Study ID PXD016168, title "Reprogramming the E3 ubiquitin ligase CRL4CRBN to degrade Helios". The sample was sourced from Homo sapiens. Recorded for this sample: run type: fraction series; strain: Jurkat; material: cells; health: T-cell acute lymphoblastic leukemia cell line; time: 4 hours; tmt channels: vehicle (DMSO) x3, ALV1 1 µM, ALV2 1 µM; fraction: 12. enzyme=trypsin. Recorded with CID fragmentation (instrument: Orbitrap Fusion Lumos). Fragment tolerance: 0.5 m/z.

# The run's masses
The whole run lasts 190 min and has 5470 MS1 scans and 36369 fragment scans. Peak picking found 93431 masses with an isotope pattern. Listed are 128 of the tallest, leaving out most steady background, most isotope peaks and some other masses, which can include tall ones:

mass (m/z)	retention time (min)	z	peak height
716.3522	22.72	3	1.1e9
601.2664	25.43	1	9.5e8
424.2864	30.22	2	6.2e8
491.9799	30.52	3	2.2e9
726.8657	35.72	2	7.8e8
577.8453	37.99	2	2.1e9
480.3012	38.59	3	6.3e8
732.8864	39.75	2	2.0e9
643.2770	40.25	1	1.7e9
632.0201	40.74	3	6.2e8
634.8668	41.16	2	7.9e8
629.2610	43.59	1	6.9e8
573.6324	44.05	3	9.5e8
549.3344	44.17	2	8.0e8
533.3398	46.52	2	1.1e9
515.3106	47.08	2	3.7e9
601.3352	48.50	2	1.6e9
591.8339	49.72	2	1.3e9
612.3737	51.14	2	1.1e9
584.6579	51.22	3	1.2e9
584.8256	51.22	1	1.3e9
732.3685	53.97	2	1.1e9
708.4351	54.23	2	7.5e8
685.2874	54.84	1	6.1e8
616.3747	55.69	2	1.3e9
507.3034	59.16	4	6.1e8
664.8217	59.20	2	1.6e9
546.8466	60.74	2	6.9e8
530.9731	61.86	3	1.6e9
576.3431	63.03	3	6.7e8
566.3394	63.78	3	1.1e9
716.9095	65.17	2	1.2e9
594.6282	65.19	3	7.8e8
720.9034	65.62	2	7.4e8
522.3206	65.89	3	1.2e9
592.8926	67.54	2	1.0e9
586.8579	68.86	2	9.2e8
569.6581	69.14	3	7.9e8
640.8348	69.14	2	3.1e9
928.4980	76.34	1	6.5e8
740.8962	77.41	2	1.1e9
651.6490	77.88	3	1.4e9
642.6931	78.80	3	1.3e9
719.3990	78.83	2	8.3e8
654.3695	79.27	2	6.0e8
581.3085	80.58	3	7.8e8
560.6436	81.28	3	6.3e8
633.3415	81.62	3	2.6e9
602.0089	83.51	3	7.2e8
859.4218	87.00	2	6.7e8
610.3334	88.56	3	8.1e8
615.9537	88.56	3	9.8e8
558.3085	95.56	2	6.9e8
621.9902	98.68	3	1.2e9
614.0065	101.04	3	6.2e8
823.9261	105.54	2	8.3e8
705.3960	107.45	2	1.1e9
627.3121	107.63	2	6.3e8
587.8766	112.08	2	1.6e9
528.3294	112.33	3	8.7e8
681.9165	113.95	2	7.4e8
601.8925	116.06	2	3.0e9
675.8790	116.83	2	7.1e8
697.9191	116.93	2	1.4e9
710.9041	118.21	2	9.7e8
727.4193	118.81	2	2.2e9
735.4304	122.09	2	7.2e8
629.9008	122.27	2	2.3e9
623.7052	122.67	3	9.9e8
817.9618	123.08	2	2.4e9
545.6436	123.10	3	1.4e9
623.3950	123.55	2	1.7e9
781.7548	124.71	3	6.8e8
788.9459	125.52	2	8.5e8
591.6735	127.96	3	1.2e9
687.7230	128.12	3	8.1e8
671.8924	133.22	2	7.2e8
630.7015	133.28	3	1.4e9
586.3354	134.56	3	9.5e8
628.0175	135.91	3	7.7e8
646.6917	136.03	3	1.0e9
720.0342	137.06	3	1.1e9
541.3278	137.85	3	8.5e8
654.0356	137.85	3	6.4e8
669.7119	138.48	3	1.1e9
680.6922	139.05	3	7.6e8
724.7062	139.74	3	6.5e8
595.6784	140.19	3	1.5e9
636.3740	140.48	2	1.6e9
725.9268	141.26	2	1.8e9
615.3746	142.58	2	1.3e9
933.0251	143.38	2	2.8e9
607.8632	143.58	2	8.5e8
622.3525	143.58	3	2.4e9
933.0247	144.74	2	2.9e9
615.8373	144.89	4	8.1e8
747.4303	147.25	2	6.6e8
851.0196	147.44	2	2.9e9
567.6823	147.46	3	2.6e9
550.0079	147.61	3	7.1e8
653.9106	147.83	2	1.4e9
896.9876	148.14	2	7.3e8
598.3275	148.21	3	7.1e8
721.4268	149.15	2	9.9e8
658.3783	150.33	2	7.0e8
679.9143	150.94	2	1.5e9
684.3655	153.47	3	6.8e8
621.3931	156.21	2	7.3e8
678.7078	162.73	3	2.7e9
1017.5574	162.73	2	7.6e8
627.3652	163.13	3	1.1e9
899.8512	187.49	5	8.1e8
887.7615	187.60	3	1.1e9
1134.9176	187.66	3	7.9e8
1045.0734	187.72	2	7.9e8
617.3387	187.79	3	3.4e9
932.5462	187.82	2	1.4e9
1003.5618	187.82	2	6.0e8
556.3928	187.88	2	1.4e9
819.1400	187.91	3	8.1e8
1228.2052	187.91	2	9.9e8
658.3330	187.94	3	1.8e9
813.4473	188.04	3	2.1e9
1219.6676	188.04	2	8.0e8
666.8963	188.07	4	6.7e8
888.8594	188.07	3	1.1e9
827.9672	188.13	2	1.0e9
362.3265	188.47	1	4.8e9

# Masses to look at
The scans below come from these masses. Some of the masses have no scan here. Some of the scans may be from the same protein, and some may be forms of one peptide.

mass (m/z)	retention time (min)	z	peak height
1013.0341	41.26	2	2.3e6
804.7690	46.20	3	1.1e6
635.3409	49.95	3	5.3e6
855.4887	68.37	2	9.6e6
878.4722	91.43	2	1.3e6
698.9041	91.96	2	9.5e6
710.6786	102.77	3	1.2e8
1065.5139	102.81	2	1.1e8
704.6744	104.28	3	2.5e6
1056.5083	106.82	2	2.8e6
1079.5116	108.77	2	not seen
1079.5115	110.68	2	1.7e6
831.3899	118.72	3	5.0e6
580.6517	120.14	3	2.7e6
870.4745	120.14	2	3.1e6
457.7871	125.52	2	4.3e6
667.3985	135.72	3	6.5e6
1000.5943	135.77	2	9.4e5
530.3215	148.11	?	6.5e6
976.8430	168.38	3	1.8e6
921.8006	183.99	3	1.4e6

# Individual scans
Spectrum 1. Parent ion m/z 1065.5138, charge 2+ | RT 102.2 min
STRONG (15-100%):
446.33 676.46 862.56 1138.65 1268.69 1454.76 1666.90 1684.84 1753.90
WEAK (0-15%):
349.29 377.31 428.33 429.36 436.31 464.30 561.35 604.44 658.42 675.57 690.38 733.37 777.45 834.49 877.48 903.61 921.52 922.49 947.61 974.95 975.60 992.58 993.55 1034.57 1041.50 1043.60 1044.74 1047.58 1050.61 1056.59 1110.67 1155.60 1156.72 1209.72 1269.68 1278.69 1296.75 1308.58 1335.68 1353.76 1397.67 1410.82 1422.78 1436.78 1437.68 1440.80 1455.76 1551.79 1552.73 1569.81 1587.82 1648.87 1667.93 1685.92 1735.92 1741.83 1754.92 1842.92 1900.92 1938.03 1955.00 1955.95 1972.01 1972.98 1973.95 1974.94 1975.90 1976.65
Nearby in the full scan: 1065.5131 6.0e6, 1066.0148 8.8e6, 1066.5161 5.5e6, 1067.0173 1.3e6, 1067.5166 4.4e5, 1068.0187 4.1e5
Rank 1: (tmt)-FSPDGELYASGSEDGTLR
How sure: 99%
Protein: Serine-threonine kinase receptor-associated protein (STRAP, Q9Y3F4)
Fragment ions:
- a1, 349.29
- b1, 377.31
- y4-H2O, 428.33
- a2, 436.31
- y4, 446.33
- b2, 464.30
- b4-H2O, 658.42
- b4, 676.46
- y7, 777.45
- y8, 834.49
- b6, 862.56
- y9-H2O, 903.61
- y9, 921.52
- y9 iso1, 922.49
- a7, 947.61
- b7, 975.60
- y10, 992.58
- y10 iso1, 993.55
- prec-H2O 2+, 1056.59
- a8, 1110.67
- b8, 1138.65
- y11, 1155.60
- y11 iso1, 1156.72
- b9, 1209.72
- y12, 1268.69
- y12 iso1, 1269.68
- b10-H2O, 1278.69
- b10, 1296.75
- b11-H2O, 1335.68
- b11, 1353.76
- b12-H2O, 1422.78
- y14-H2O, 1436.78
- b12, 1440.80
- y14, 1454.76
- y14 iso1, 1455.76
- y15 or b13, 1569.81
- y16-H2O, 1648.87
- y16, 1666.90
- y16 iso1, 1667.93
- b14, 1684.84
- b14 iso1, 1685.92
- y17-H2O, 1735.92
- b15, 1741.83
- y17, 1753.90
- y17 iso1, 1754.92
- b16, 1842.92
- b17-H2O, 1938.03
- b17, 1955.95

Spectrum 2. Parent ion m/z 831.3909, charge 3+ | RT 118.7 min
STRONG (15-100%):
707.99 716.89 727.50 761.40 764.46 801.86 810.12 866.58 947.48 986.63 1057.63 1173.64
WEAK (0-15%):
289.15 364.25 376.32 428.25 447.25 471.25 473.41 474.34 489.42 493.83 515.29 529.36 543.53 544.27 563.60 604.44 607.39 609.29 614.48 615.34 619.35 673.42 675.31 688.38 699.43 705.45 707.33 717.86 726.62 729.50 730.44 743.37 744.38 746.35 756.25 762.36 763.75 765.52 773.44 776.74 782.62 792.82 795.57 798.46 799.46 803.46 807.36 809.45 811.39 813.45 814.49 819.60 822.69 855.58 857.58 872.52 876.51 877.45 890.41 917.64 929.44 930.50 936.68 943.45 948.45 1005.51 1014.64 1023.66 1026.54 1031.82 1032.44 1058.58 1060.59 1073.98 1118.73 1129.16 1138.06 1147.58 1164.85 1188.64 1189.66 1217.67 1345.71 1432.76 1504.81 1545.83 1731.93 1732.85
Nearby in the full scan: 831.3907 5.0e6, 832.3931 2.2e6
Rank 1: (tmt)-ANQAIQMAC(cam)QSLGEPGC(cam)TQAQ
How sure: 99%
Protein: Talin-1 (TLN1, Q9Y490)
Fragment ions:
- y4, 447.25
- a3, 515.29
- b8 2+, 529.36
- b4, 614.48
- b10 2+, 673.42
- b11-H2O 2+, 707.99
- b11 2+, 716.89
- b5, 727.50
- y7-H2O, 743.37
- y7, 761.40
- y7 iso1, 762.36
- b12-H2O 2+, 764.46
- b12 2+, 773.44
- b13 2+, 801.86
- b6, 855.58
- b14-H2O 2+, 857.58
- b14 2+, 866.58
- y8, 890.41
- y9-H2O, 929.44
- y9, 947.48
- y9 iso1, 948.45
- b7, 986.63
- b17 2+, 1023.66
- b8, 1057.63
- b8 iso1, 1058.58
- y10, 1060.59
- b19-H2O 2+, 1129.16
- b19 2+, 1138.06
- y11, 1147.58
- b20 2+, 1173.64
- a9, 1189.66
- b9, 1217.67
- b10, 1345.71
- b11, 1432.76
- b12, 1545.83
- b14, 1731.93
- b14 iso1, 1732.85

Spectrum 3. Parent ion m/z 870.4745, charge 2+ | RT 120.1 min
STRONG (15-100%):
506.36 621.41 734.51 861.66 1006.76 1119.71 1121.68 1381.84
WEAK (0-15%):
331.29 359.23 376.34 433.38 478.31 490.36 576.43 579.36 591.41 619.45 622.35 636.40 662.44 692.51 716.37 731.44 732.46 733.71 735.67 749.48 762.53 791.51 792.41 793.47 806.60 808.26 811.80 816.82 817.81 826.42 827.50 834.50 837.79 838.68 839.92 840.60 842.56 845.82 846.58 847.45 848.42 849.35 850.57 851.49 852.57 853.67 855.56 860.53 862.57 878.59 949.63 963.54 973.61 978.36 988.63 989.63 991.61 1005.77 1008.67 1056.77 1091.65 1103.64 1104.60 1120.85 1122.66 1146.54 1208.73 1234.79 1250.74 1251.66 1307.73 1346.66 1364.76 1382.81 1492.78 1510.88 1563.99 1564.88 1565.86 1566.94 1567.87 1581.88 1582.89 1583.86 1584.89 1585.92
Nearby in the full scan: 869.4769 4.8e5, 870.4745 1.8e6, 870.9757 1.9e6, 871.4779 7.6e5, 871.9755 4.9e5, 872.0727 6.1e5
Rank 1: (tmt)-EFIDGSLQMGGK(tmt)
How sure: 99%
Protein: Serine/threonine/tyrosine-interacting protein (STYX, Q8WUJ0)
Fragment ions:
- a1, 331.29
- b1, 359.23
- y1, 376.34
- y2, 433.38
- a2, 478.31
- y3, 490.36
- b2, 506.36
- a3, 591.41
- b3, 619.45
- y4, 621.41
- y4 iso1, 622.35
- y5-H2O, 731.44
- y5-NH3, 732.46
- b4, 734.51
- b4 iso1, 735.67
- y5, 749.48
- b5, 791.51
- b5 iso1, 792.41
- prec-H2O 2+, 861.66
- b6, 878.59
- y7, 949.63
- b7-H2O, 973.61
- y8-H2O, 988.63
- b7, 991.61
- y8, 1006.76
- b8, 1119.71
- b8 iso1, 1120.85
- y9, 1121.68
- y9 iso1, 1122.66
- y10, 1234.79
- b9, 1250.74
- b9 iso1, 1251.66
- b10, 1307.73
- y11, 1381.84
- y11 iso1, 1382.81

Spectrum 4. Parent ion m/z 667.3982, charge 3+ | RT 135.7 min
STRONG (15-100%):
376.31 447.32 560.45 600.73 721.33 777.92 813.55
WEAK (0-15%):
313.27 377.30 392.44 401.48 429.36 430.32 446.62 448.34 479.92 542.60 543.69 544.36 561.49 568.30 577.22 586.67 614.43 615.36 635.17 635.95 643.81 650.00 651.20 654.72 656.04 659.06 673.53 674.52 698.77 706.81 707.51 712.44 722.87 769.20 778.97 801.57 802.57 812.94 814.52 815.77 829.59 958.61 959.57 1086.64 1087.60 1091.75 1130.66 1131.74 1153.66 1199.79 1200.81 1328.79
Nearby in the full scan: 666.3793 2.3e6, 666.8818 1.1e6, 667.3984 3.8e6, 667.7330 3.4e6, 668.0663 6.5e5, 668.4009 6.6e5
Rank 1: (tmt)-EAALSQEQIQILAK(tmt)
How sure: 99%
Protein: Transcription regulator protein BACH1 (BACH1, O14867)
Fragment ions:
- y1, 376.31
- y1 iso1, 377.30
- y2-H2O, 429.36
- y2, 447.32
- y2 iso1, 448.34
- b7 2+, 479.92
- y3, 560.45
- y3 iso1, 561.49
- y8 2+, 586.67
- b9 2+, 600.73
- b4, 614.43
- b4 iso1, 615.36
- y4, 673.53
- b11 2+, 721.33
- b12 2+, 777.92
- y5, 801.57
- b7, 958.61
- b7 iso1, 959.57
- b8, 1086.64
- b8 iso1, 1087.60

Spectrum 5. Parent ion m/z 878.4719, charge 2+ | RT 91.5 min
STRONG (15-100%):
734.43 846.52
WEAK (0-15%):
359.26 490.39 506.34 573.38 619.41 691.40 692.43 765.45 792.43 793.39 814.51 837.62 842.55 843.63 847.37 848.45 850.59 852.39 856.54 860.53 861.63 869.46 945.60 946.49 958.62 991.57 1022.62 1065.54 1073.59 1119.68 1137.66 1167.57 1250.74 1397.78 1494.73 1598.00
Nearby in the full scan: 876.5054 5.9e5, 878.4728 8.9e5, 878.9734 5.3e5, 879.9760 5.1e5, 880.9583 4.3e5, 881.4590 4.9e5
Against scan 3, this peptide measures about 15.99 Da heavier. Shared peaks include scan 3's b2, b4, b7 and y3. Moved by the same mass: that scan's y5 to 765.45, y8 to 1022.62.
Rank 1: (tmt)-EFIDGSLQM(ox)GGK(tmt)
How sure: 99%
Protein: Serine/threonine/tyrosine-interacting protein (STYX, Q8WUJ0)
Fragment ions:
- y3, 490.39
- b2, 506.34
- b4, 734.43
- y5, 765.45
- prec-H2O 2+, 869.46
- b7, 991.57
- y8, 1022.62

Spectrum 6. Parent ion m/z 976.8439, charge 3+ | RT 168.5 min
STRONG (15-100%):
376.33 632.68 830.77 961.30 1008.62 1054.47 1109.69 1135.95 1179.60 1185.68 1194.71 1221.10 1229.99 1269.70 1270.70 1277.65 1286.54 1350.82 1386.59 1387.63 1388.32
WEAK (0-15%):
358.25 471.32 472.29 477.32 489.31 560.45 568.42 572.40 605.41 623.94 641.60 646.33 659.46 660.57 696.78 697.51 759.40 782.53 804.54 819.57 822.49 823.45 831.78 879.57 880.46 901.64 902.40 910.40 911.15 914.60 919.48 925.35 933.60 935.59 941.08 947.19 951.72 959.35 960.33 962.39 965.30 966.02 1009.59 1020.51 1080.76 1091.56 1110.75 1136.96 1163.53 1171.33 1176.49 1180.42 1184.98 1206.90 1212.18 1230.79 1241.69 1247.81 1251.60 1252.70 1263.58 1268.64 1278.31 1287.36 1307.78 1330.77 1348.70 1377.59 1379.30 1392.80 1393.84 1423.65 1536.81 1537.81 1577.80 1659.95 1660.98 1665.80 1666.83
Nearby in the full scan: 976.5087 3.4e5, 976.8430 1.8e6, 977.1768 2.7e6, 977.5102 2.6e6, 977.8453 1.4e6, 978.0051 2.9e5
Rank 1: (tmt)-EDSSVASSDRSSVE(-h2o)REVAEHLAK(tmt)
How sure: 20%
Other candidates: (tmt)-EDSSVASSDRSS(-h2o)VEREVAEHLAK(tmt), 5%; (tmt)-EDSSVASSDRS(-h2o)SVEREVAEHLAK(tmt), 5%
The peaks do not settle the modification site.
Protein: Transcription regulator protein BACH1 (BACH1, O14867), if the peptide is right
Fragment ions under the best match:
- y1-H2O, 358.25
- y1, 376.33
- y3, 560.45
- y4, 697.51
- y6-H2O, 879.57
- y18 2+, 1091.56
- b21 2+, 1241.69
- b10, 1263.58
- b11, 1350.82
- y10, 1392.80
- y10 iso1, 1393.84
- b13, 1536.81
- b13 iso1, 1537.81
- y13, 1665.80
- y13 iso1, 1666.83

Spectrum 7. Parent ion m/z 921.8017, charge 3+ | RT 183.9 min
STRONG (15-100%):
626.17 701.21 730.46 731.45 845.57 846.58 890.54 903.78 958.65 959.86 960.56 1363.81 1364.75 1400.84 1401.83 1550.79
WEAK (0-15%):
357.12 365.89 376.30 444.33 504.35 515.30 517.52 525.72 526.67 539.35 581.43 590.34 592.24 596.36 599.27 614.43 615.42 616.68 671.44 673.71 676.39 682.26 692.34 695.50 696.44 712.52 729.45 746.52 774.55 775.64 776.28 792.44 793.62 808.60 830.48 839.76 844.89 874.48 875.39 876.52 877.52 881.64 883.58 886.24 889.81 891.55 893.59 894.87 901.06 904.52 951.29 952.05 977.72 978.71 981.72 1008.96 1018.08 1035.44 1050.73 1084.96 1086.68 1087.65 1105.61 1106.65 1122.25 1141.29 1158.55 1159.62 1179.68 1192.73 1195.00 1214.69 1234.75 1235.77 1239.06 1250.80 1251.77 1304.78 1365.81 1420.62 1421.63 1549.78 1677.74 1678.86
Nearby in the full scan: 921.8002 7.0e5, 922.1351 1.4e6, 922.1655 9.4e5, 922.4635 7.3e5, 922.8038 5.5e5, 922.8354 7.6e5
Rank 1: (tmt)-DVAVDFTQEEWQQLDPEQK(tmt)
How sure: 99%
Protein: Zinc finger protein 12 (ZNF12, P17014)
Fragment ions:
- y1, 376.30
- b2, 444.33
- y2, 504.35
- b3, 515.30
- b4-H2O, 596.36
- b4, 614.43
- y9 2+, 701.21
- y4-H2O, 712.52
- b5, 729.45
- y4, 730.46
- y4 iso1, 731.45
- b11 2+, 775.64
- y5, 845.57
- y5 iso1, 846.58
- b6, 876.52
- b6 iso1, 877.52
- b13 2+, 903.78
- y6, 958.65
- b14 2+, 959.86
- b7, 977.72
- y7, 1086.68
- b8, 1105.61
- b8 iso1, 1106.65
- b18 2+, 1195.00
- y8, 1214.69
- b9, 1234.75
- b10, 1363.81
- b10 iso1, 1364.75
- y9, 1400.84
- y9 iso1, 1401.83
- b11, 1549.78

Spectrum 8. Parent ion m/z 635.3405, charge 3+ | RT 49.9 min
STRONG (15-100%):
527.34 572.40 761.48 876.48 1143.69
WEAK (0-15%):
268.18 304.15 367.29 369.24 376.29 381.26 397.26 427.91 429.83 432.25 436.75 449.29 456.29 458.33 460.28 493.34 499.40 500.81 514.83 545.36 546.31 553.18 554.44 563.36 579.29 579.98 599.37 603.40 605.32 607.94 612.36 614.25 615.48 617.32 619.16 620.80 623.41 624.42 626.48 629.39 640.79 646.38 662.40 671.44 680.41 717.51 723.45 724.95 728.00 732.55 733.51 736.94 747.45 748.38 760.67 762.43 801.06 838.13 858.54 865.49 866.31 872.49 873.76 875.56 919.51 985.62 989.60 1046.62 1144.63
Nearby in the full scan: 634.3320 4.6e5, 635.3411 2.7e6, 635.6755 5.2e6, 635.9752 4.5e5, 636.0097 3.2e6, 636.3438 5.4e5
Rank 1: (tmt)-PEAPHPGLETTLQER
How sure: 99%
Protein: Coiled-coil and C2 domain-containing protein 1A (CC2D1A, Q6P1N0)
Fragment ions:
- b5 2+, 381.26
- y3, 432.25
- b2, 456.29
- b7 2+, 458.33
- b8 2+ or y9-H2O 2+, 514.83
- b3, 527.34
- y4, 545.36
- y4 iso1, 546.31
- y10-H2O 2+, 563.36
- y10 2+, 572.40
- b9 2+, 579.29
- b4, 624.42
- y5, 646.38
- b11-H2O 2+, 671.44
- y13 2+, 724.95
- b12-H2O 2+, 728.00
- a5, 733.51
- b12 2+, 736.94
- y6, 747.45
- y6 iso1, 748.38
- b5, 761.48
- b5 iso1, 762.43
- b13 2+, 801.06
- b14 2+, 865.49
- y7, 876.48
- y8, 989.60
- y9, 1046.62
- y10, 1143.69
- y10 iso1, 1144.63

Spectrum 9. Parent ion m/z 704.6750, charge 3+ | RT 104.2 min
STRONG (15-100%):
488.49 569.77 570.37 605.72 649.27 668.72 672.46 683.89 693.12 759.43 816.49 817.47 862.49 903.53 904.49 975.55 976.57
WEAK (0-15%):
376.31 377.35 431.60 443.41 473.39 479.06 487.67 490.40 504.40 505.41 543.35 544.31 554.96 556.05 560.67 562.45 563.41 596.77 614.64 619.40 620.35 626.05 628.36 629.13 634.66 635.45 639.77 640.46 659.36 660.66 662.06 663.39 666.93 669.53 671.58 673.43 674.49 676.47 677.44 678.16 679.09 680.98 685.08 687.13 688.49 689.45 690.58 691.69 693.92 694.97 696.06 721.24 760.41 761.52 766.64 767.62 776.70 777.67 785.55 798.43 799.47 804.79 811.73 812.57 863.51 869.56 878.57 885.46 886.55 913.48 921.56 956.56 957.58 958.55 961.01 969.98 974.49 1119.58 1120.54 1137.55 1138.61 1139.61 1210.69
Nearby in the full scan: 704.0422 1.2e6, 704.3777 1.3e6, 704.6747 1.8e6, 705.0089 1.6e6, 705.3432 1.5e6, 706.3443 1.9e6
Rank 1: none found

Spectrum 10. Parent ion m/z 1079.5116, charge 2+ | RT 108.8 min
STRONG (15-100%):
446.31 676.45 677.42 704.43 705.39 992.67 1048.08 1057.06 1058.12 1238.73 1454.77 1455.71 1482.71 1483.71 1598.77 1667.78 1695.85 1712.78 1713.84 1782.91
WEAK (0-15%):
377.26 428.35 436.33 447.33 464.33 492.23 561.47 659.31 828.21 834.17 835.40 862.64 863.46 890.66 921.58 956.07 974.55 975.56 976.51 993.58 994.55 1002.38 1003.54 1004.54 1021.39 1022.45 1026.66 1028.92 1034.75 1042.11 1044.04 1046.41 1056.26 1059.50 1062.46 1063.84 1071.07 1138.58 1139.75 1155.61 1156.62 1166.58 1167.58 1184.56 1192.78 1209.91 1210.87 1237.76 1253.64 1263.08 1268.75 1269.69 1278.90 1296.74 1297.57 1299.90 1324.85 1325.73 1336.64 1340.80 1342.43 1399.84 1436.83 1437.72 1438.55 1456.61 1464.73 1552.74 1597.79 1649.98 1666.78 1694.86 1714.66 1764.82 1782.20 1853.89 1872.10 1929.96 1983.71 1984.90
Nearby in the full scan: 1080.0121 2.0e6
Rank 1: no peptide assigned

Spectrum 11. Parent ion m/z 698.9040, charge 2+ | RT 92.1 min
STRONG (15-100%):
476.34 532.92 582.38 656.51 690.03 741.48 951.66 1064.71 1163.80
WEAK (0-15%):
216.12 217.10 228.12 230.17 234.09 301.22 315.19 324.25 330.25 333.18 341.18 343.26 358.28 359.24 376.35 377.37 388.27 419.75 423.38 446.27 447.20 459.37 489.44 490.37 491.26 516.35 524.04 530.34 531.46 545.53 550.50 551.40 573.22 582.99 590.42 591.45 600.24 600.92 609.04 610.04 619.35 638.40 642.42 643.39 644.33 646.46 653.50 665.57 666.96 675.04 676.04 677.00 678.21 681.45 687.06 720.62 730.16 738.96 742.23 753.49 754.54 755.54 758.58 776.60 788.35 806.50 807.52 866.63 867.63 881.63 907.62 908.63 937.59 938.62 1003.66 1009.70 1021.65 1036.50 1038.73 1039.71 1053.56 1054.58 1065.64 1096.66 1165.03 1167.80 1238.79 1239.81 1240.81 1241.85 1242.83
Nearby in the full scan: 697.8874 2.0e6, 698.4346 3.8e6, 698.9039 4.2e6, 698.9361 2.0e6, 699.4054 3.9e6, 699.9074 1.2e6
Rank 1: (tmt)-ASAGPQPLLVQS
How sure: 99%
Protein: Talin-1 (TLN1, Q9Y490)
Fragment ions:
- y2, 234.09
- b1, 301.22
- y3, 333.18
- y4, 446.27
- y4 iso1, 447.20
- b3, 459.37
- b4, 516.35
- y6, 656.51
- prec-H2O 2+, 690.03
- b6, 741.48
- y8, 881.63
- y9, 938.62
- b8, 951.66
- b9, 1064.71
- b9 iso1, 1065.64
- y11, 1096.66
- b10, 1163.80

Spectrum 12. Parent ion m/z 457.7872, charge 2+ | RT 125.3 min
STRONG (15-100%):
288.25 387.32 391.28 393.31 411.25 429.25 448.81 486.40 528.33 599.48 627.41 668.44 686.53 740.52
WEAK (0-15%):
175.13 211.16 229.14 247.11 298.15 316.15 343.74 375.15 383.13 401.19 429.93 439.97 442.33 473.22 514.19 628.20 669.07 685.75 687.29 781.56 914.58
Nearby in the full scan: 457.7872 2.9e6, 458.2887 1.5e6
Rank 1: (ac)-SVSLVVIR
How sure: 99%
Protein: BRCA1-associated protein (BRAP, Q7Z569)
Fragment ions:
- y1, 175.13
- b2-H2O, 211.16
- b2, 229.14
- y2, 288.25
- b3-H2O, 298.15
- b3, 316.15
- y3, 387.32
- y7 2+, 393.31
- b4-H2O, 411.25
- b4, 429.25
- prec-H2O 2+, 448.81
- y4, 486.40
- b5, 528.33
- y5, 599.48
- b6, 627.41
- y6-H2O, 668.44
- y6, 686.53
- b7, 740.52

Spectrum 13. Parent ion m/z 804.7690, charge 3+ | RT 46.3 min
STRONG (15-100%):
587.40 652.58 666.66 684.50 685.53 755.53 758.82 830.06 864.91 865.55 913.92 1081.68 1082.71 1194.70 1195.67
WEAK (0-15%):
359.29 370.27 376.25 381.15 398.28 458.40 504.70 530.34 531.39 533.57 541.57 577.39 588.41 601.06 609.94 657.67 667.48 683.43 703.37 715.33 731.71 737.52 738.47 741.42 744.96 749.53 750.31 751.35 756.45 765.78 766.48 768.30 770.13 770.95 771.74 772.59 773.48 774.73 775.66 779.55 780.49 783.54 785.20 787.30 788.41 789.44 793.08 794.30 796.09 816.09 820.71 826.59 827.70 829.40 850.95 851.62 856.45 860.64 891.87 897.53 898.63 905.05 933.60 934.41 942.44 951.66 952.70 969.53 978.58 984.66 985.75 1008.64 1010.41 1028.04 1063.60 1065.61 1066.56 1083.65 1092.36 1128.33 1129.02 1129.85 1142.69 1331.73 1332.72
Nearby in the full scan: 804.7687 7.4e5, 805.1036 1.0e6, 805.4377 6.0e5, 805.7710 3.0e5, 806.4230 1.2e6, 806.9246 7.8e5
Rank 1: (tmt)-EVEPAPVGGEHPSAAAPGPGK(tmt)
How sure: 99%
Protein: Pseudouridylate synthase RPUSD2 (RPUSD2, Q8IZ73)
Fragment ions:
- b2, 458.40
- y3, 530.34
- y3 iso1, 531.39
- y10 2+, 541.57
- y4 or b3, 587.40
- y11-H2O 2+, 601.06
- y11 2+, 609.94
- y19 3+, 652.58
- b11 2+, 666.66
- y5, 684.50
- y5 iso1, 685.53
- y6 or b5, 755.53
- b13 2+, 758.82
- b14 2+, 794.30
- y7, 826.59
- y7 iso1, 827.70
- b15 2+ or y16 2+, 829.40
- y17 2+ or b16 2+, 864.91
- y8, 897.53
- y18 2+ or b17 2+, 913.92
- b7, 951.66
- b7 iso1, 952.70
- y9, 984.66
- y9 iso1, 985.75
- b8, 1008.64
- y10, 1081.68
- b10, 1194.70
- b11, 1331.73
- b11 iso1, 1332.72

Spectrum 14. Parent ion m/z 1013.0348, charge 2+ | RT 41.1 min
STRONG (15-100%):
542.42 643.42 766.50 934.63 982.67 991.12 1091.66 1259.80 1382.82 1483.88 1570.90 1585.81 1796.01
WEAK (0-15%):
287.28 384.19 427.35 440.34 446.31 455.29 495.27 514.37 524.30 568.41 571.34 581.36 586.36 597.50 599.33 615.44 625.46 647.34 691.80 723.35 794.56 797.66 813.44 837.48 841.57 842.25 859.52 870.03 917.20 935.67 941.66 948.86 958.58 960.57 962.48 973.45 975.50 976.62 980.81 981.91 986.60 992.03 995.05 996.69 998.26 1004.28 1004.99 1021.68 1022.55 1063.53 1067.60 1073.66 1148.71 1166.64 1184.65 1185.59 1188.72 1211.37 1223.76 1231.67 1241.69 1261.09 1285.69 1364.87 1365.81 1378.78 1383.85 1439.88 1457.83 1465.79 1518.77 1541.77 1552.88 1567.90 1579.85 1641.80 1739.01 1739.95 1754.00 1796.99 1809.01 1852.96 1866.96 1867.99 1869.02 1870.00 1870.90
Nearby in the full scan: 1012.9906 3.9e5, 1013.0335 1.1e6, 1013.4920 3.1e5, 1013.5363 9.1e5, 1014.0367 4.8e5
Rank 1: (tmt)-GPASTPTYSPAPTQPAPR
How sure: 99%
Protein: Coiled-coil and C2 domain-containing protein 1A (CC2D1A, Q6P1N0)
Fragment ions:
- b1, 287.28
- a3, 427.35
- y4, 440.34
- b3, 455.29
- a4, 514.37
- b4-H2O, 524.30
- b4, 542.42
- y5, 568.41
- a5, 615.44
- b5-H2O, 625.46
- b5, 643.42
- y7, 766.50
- b7, 841.57
- y17 2+, 870.03
- y9, 934.63
- y9 iso1, 935.67
- a8, 976.62
- b8-H2O, 986.60
- prec-H2O 2+, 1004.28
- y10, 1021.68
- y10 iso1, 1022.55
- b9-H2O, 1073.66
- b9, 1091.66
- y11-H2O, 1166.64
- y11, 1184.65
- y11 iso1, 1185.59
- b10, 1188.72
- a11, 1231.67
- b11-H2O, 1241.69
- b11, 1259.80
- y12, 1285.69
- y13-NH3, 1365.81
- y13, 1382.82
- y13 iso1, 1383.85
- b13-H2O, 1439.88
- b13, 1457.83
- y14-H2O, 1465.79
- y14, 1483.88
- y15-H2O, 1552.88
- b14-H2O, 1567.90
- y15, 1570.90
- b14, 1585.81
- y16, 1641.80
- y17, 1739.01
- y17 iso1, 1739.95
- b16, 1754.00

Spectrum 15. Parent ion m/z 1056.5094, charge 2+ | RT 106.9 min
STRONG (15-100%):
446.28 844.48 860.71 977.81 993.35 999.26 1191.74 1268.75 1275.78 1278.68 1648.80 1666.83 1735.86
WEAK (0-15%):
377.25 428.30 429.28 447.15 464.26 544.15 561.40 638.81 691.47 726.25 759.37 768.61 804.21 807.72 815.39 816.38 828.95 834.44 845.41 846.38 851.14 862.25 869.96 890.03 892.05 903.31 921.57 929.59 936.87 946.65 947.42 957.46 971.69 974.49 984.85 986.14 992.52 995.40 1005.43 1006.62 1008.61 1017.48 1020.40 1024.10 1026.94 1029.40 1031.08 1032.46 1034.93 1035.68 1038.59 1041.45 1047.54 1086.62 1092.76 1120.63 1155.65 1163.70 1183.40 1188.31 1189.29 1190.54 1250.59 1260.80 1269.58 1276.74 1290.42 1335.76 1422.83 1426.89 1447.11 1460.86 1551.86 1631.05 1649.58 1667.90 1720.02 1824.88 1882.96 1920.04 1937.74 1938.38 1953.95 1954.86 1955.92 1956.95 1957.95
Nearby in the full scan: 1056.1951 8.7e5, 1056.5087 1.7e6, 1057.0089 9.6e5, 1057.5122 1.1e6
Compared with scan 1, this peptide measures about 18.01 Da lighter. The peaks in common include that scan's b1, b2, y4, y8, y9, y10, y11 and y12. Shifted by that mass: scan 1's b6 to 844.48, b7 to 957.46, b8 to 1120.63, b9 to 1191.74, b10 to 1278.68.
Rank 1: (tmt)-FSPD(-h2o)GELYASGSEDGTLR
How sure: 60%
Other candidates: (tmt)-FSPDGE(-h2o)LYASGSEDGTLR, 25%
The peaks do not settle the modification site.
Protein: Serine-threonine kinase receptor-associated protein (STRAP, Q9Y3F4)
Fragment ions under the best match:
- b1, 377.25
- y4-H2O, 428.30
- y4-NH3, 429.28
- y4, 446.28
- y4 iso1, 447.15
- b2, 464.26
- y7-H2O, 759.37
- y8, 834.44
- b6, 844.48
- b6 iso1, 845.41
- y9, 921.57
- a7, 929.59
- b7, 957.46
- y10-H2O, 974.49
- y10, 992.52
- prec-H2O 2+, 1047.54
- b8, 1120.63
- y11, 1155.65
- a9, 1163.70
- b9, 1191.74
- b10-H2O, 1260.80
- y12, 1268.75
- y12 iso1, 1269.58
- b10, 1278.68
- b11, 1335.76
- b12, 1422.83
- y15 or b13, 1551.86
- y16, 1648.80
- b14, 1666.83
- b14 iso1, 1667.90
- y17, 1735.86
- b16, 1824.88
- b17-H2O, 1920.04

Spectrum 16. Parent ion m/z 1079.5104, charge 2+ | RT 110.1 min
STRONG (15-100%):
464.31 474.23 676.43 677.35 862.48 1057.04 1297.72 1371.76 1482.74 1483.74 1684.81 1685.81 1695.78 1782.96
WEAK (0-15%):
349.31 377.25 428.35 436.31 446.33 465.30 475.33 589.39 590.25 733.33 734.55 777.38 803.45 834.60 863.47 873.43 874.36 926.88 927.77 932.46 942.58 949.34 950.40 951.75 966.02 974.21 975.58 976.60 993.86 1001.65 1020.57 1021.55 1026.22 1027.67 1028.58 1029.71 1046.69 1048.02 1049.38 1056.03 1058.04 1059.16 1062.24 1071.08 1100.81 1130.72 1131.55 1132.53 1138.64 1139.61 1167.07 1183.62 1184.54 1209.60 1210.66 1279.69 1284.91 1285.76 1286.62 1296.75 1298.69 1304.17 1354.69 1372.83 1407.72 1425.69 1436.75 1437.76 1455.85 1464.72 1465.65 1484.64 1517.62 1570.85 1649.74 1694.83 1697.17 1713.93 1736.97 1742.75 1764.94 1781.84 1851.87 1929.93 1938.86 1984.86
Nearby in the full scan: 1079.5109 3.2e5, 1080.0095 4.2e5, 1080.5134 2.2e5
Against scan 1, this peptide measures about 27.99 Da heavier. Shared peaks include scan 1's b1, b2, b4, b7, b8, b9 and b14. Moved by the same mass: scan 1's y4 to 474.23, y9 to 949.34, y10 to 1020.57, y11 to 1183.62, y14 to 1482.74.
Rank 1: (tmt)-FSPDGELYASGSEDGT(fo)LR
How sure: 65%
Other candidates: (tmt)-FSPDGELYAS(fo)GSEDGTLR, 20%
The peaks do not settle the modification site.
Protein: Serine-threonine kinase receptor-associated protein (STRAP, Q9Y3F4)
Fragment ions under the best match:
- a1, 349.31
- b1, 377.25
- a2, 436.31
- b2-H2O, 446.33
- b2, 464.31
- b2 iso1, 465.30
- y4, 474.23
- y4 iso1, 475.33
- y5, 589.39
- y5 iso1, 590.25
- b4, 676.43
- b4 iso1, 677.35
- b5, 733.33
- y8 or b6, 862.48
- y9-NH3, 932.46
- y9, 949.34
- y9 iso1, 950.40
- b7, 975.58
- y10, 1020.57
- b8, 1138.64
- y11, 1183.62
- y11 iso1, 1184.54
- b9, 1209.60
- y12 or b10, 1296.75
- y13-H2O, 1407.72
- y13, 1425.69
- y14-H2O, 1464.72
- y14, 1482.74
- b14, 1684.81
- y16, 1694.83
- y17, 1781.84

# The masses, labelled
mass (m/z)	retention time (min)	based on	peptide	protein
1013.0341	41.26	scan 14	(tmt)-GPASTPTYSPAPTQPAPR	CC2D1A
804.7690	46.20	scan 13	(tmt)-EVEPAPVGGEHPSAAAPGPGK(tmt)	RPUSD2
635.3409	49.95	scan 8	(tmt)-PEAPHPGLETTLQER	CC2D1A
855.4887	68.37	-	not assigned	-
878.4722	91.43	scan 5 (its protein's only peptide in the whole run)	(tmt)-EFIDGSLQM(ox)GGK(tmt)	STYX (rests on one peptide)
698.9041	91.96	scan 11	(tmt)-ASAGPQPLLVQS	TLN1
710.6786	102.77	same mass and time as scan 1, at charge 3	(tmt)-FSPDGELYASGSEDGTLR	STRAP
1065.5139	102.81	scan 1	(tmt)-FSPDGELYASGSEDGTLR	STRAP
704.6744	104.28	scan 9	not assigned	-
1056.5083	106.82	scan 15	(tmt)-FSPD(-h2o)GELYASGSEDGTLR (site uncertain)	STRAP
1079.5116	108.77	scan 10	not assigned	-
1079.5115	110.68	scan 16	(tmt)-FSPDGELYASGSEDGT(fo)LR (site uncertain)	STRAP
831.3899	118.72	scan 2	(tmt)-ANQAIQMAC(cam)QSLGEPGC(cam)TQAQ	TLN1
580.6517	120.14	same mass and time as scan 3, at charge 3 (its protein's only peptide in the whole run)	(tmt)-EFIDGSLQMGGK(tmt)	STYX (rests on one peptide)
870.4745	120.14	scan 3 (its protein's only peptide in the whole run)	(tmt)-EFIDGSLQMGGK(tmt)	STYX (rests on one peptide)
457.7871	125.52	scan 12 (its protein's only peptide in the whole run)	(ac)-SVSLVVIR	BRAP (rests on one peptide)
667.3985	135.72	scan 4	(tmt)-EAALSQEQIQILAK(tmt)	BACH1
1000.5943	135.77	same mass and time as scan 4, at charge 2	(tmt)-EAALSQEQIQILAK(tmt)	BACH1
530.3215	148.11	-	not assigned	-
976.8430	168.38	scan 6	(tmt)-EDSSVASSDRSSVE(-h2o)REVAEHLAK(tmt) (only a guess)	BACH1, if the peptide is right
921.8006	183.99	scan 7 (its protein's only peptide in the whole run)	(tmt)-DVAVDFTQEEWQQLDPEQK(tmt)	ZNF12 (rests on one peptide)

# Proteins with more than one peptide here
- Scans 2 and 11: 2 peptides of Talin-1 (TLN1, Q9Y490). These scans cover residues 944-955 and 1470-1490 of its 2541 residues.
- Scans 8 and 14: 2 peptides of Coiled-coil and C2 domain-containing protein 1A (CC2D1A, Q6P1N0). These scans cover residues 129-143 and 200-217 of its 951 residues.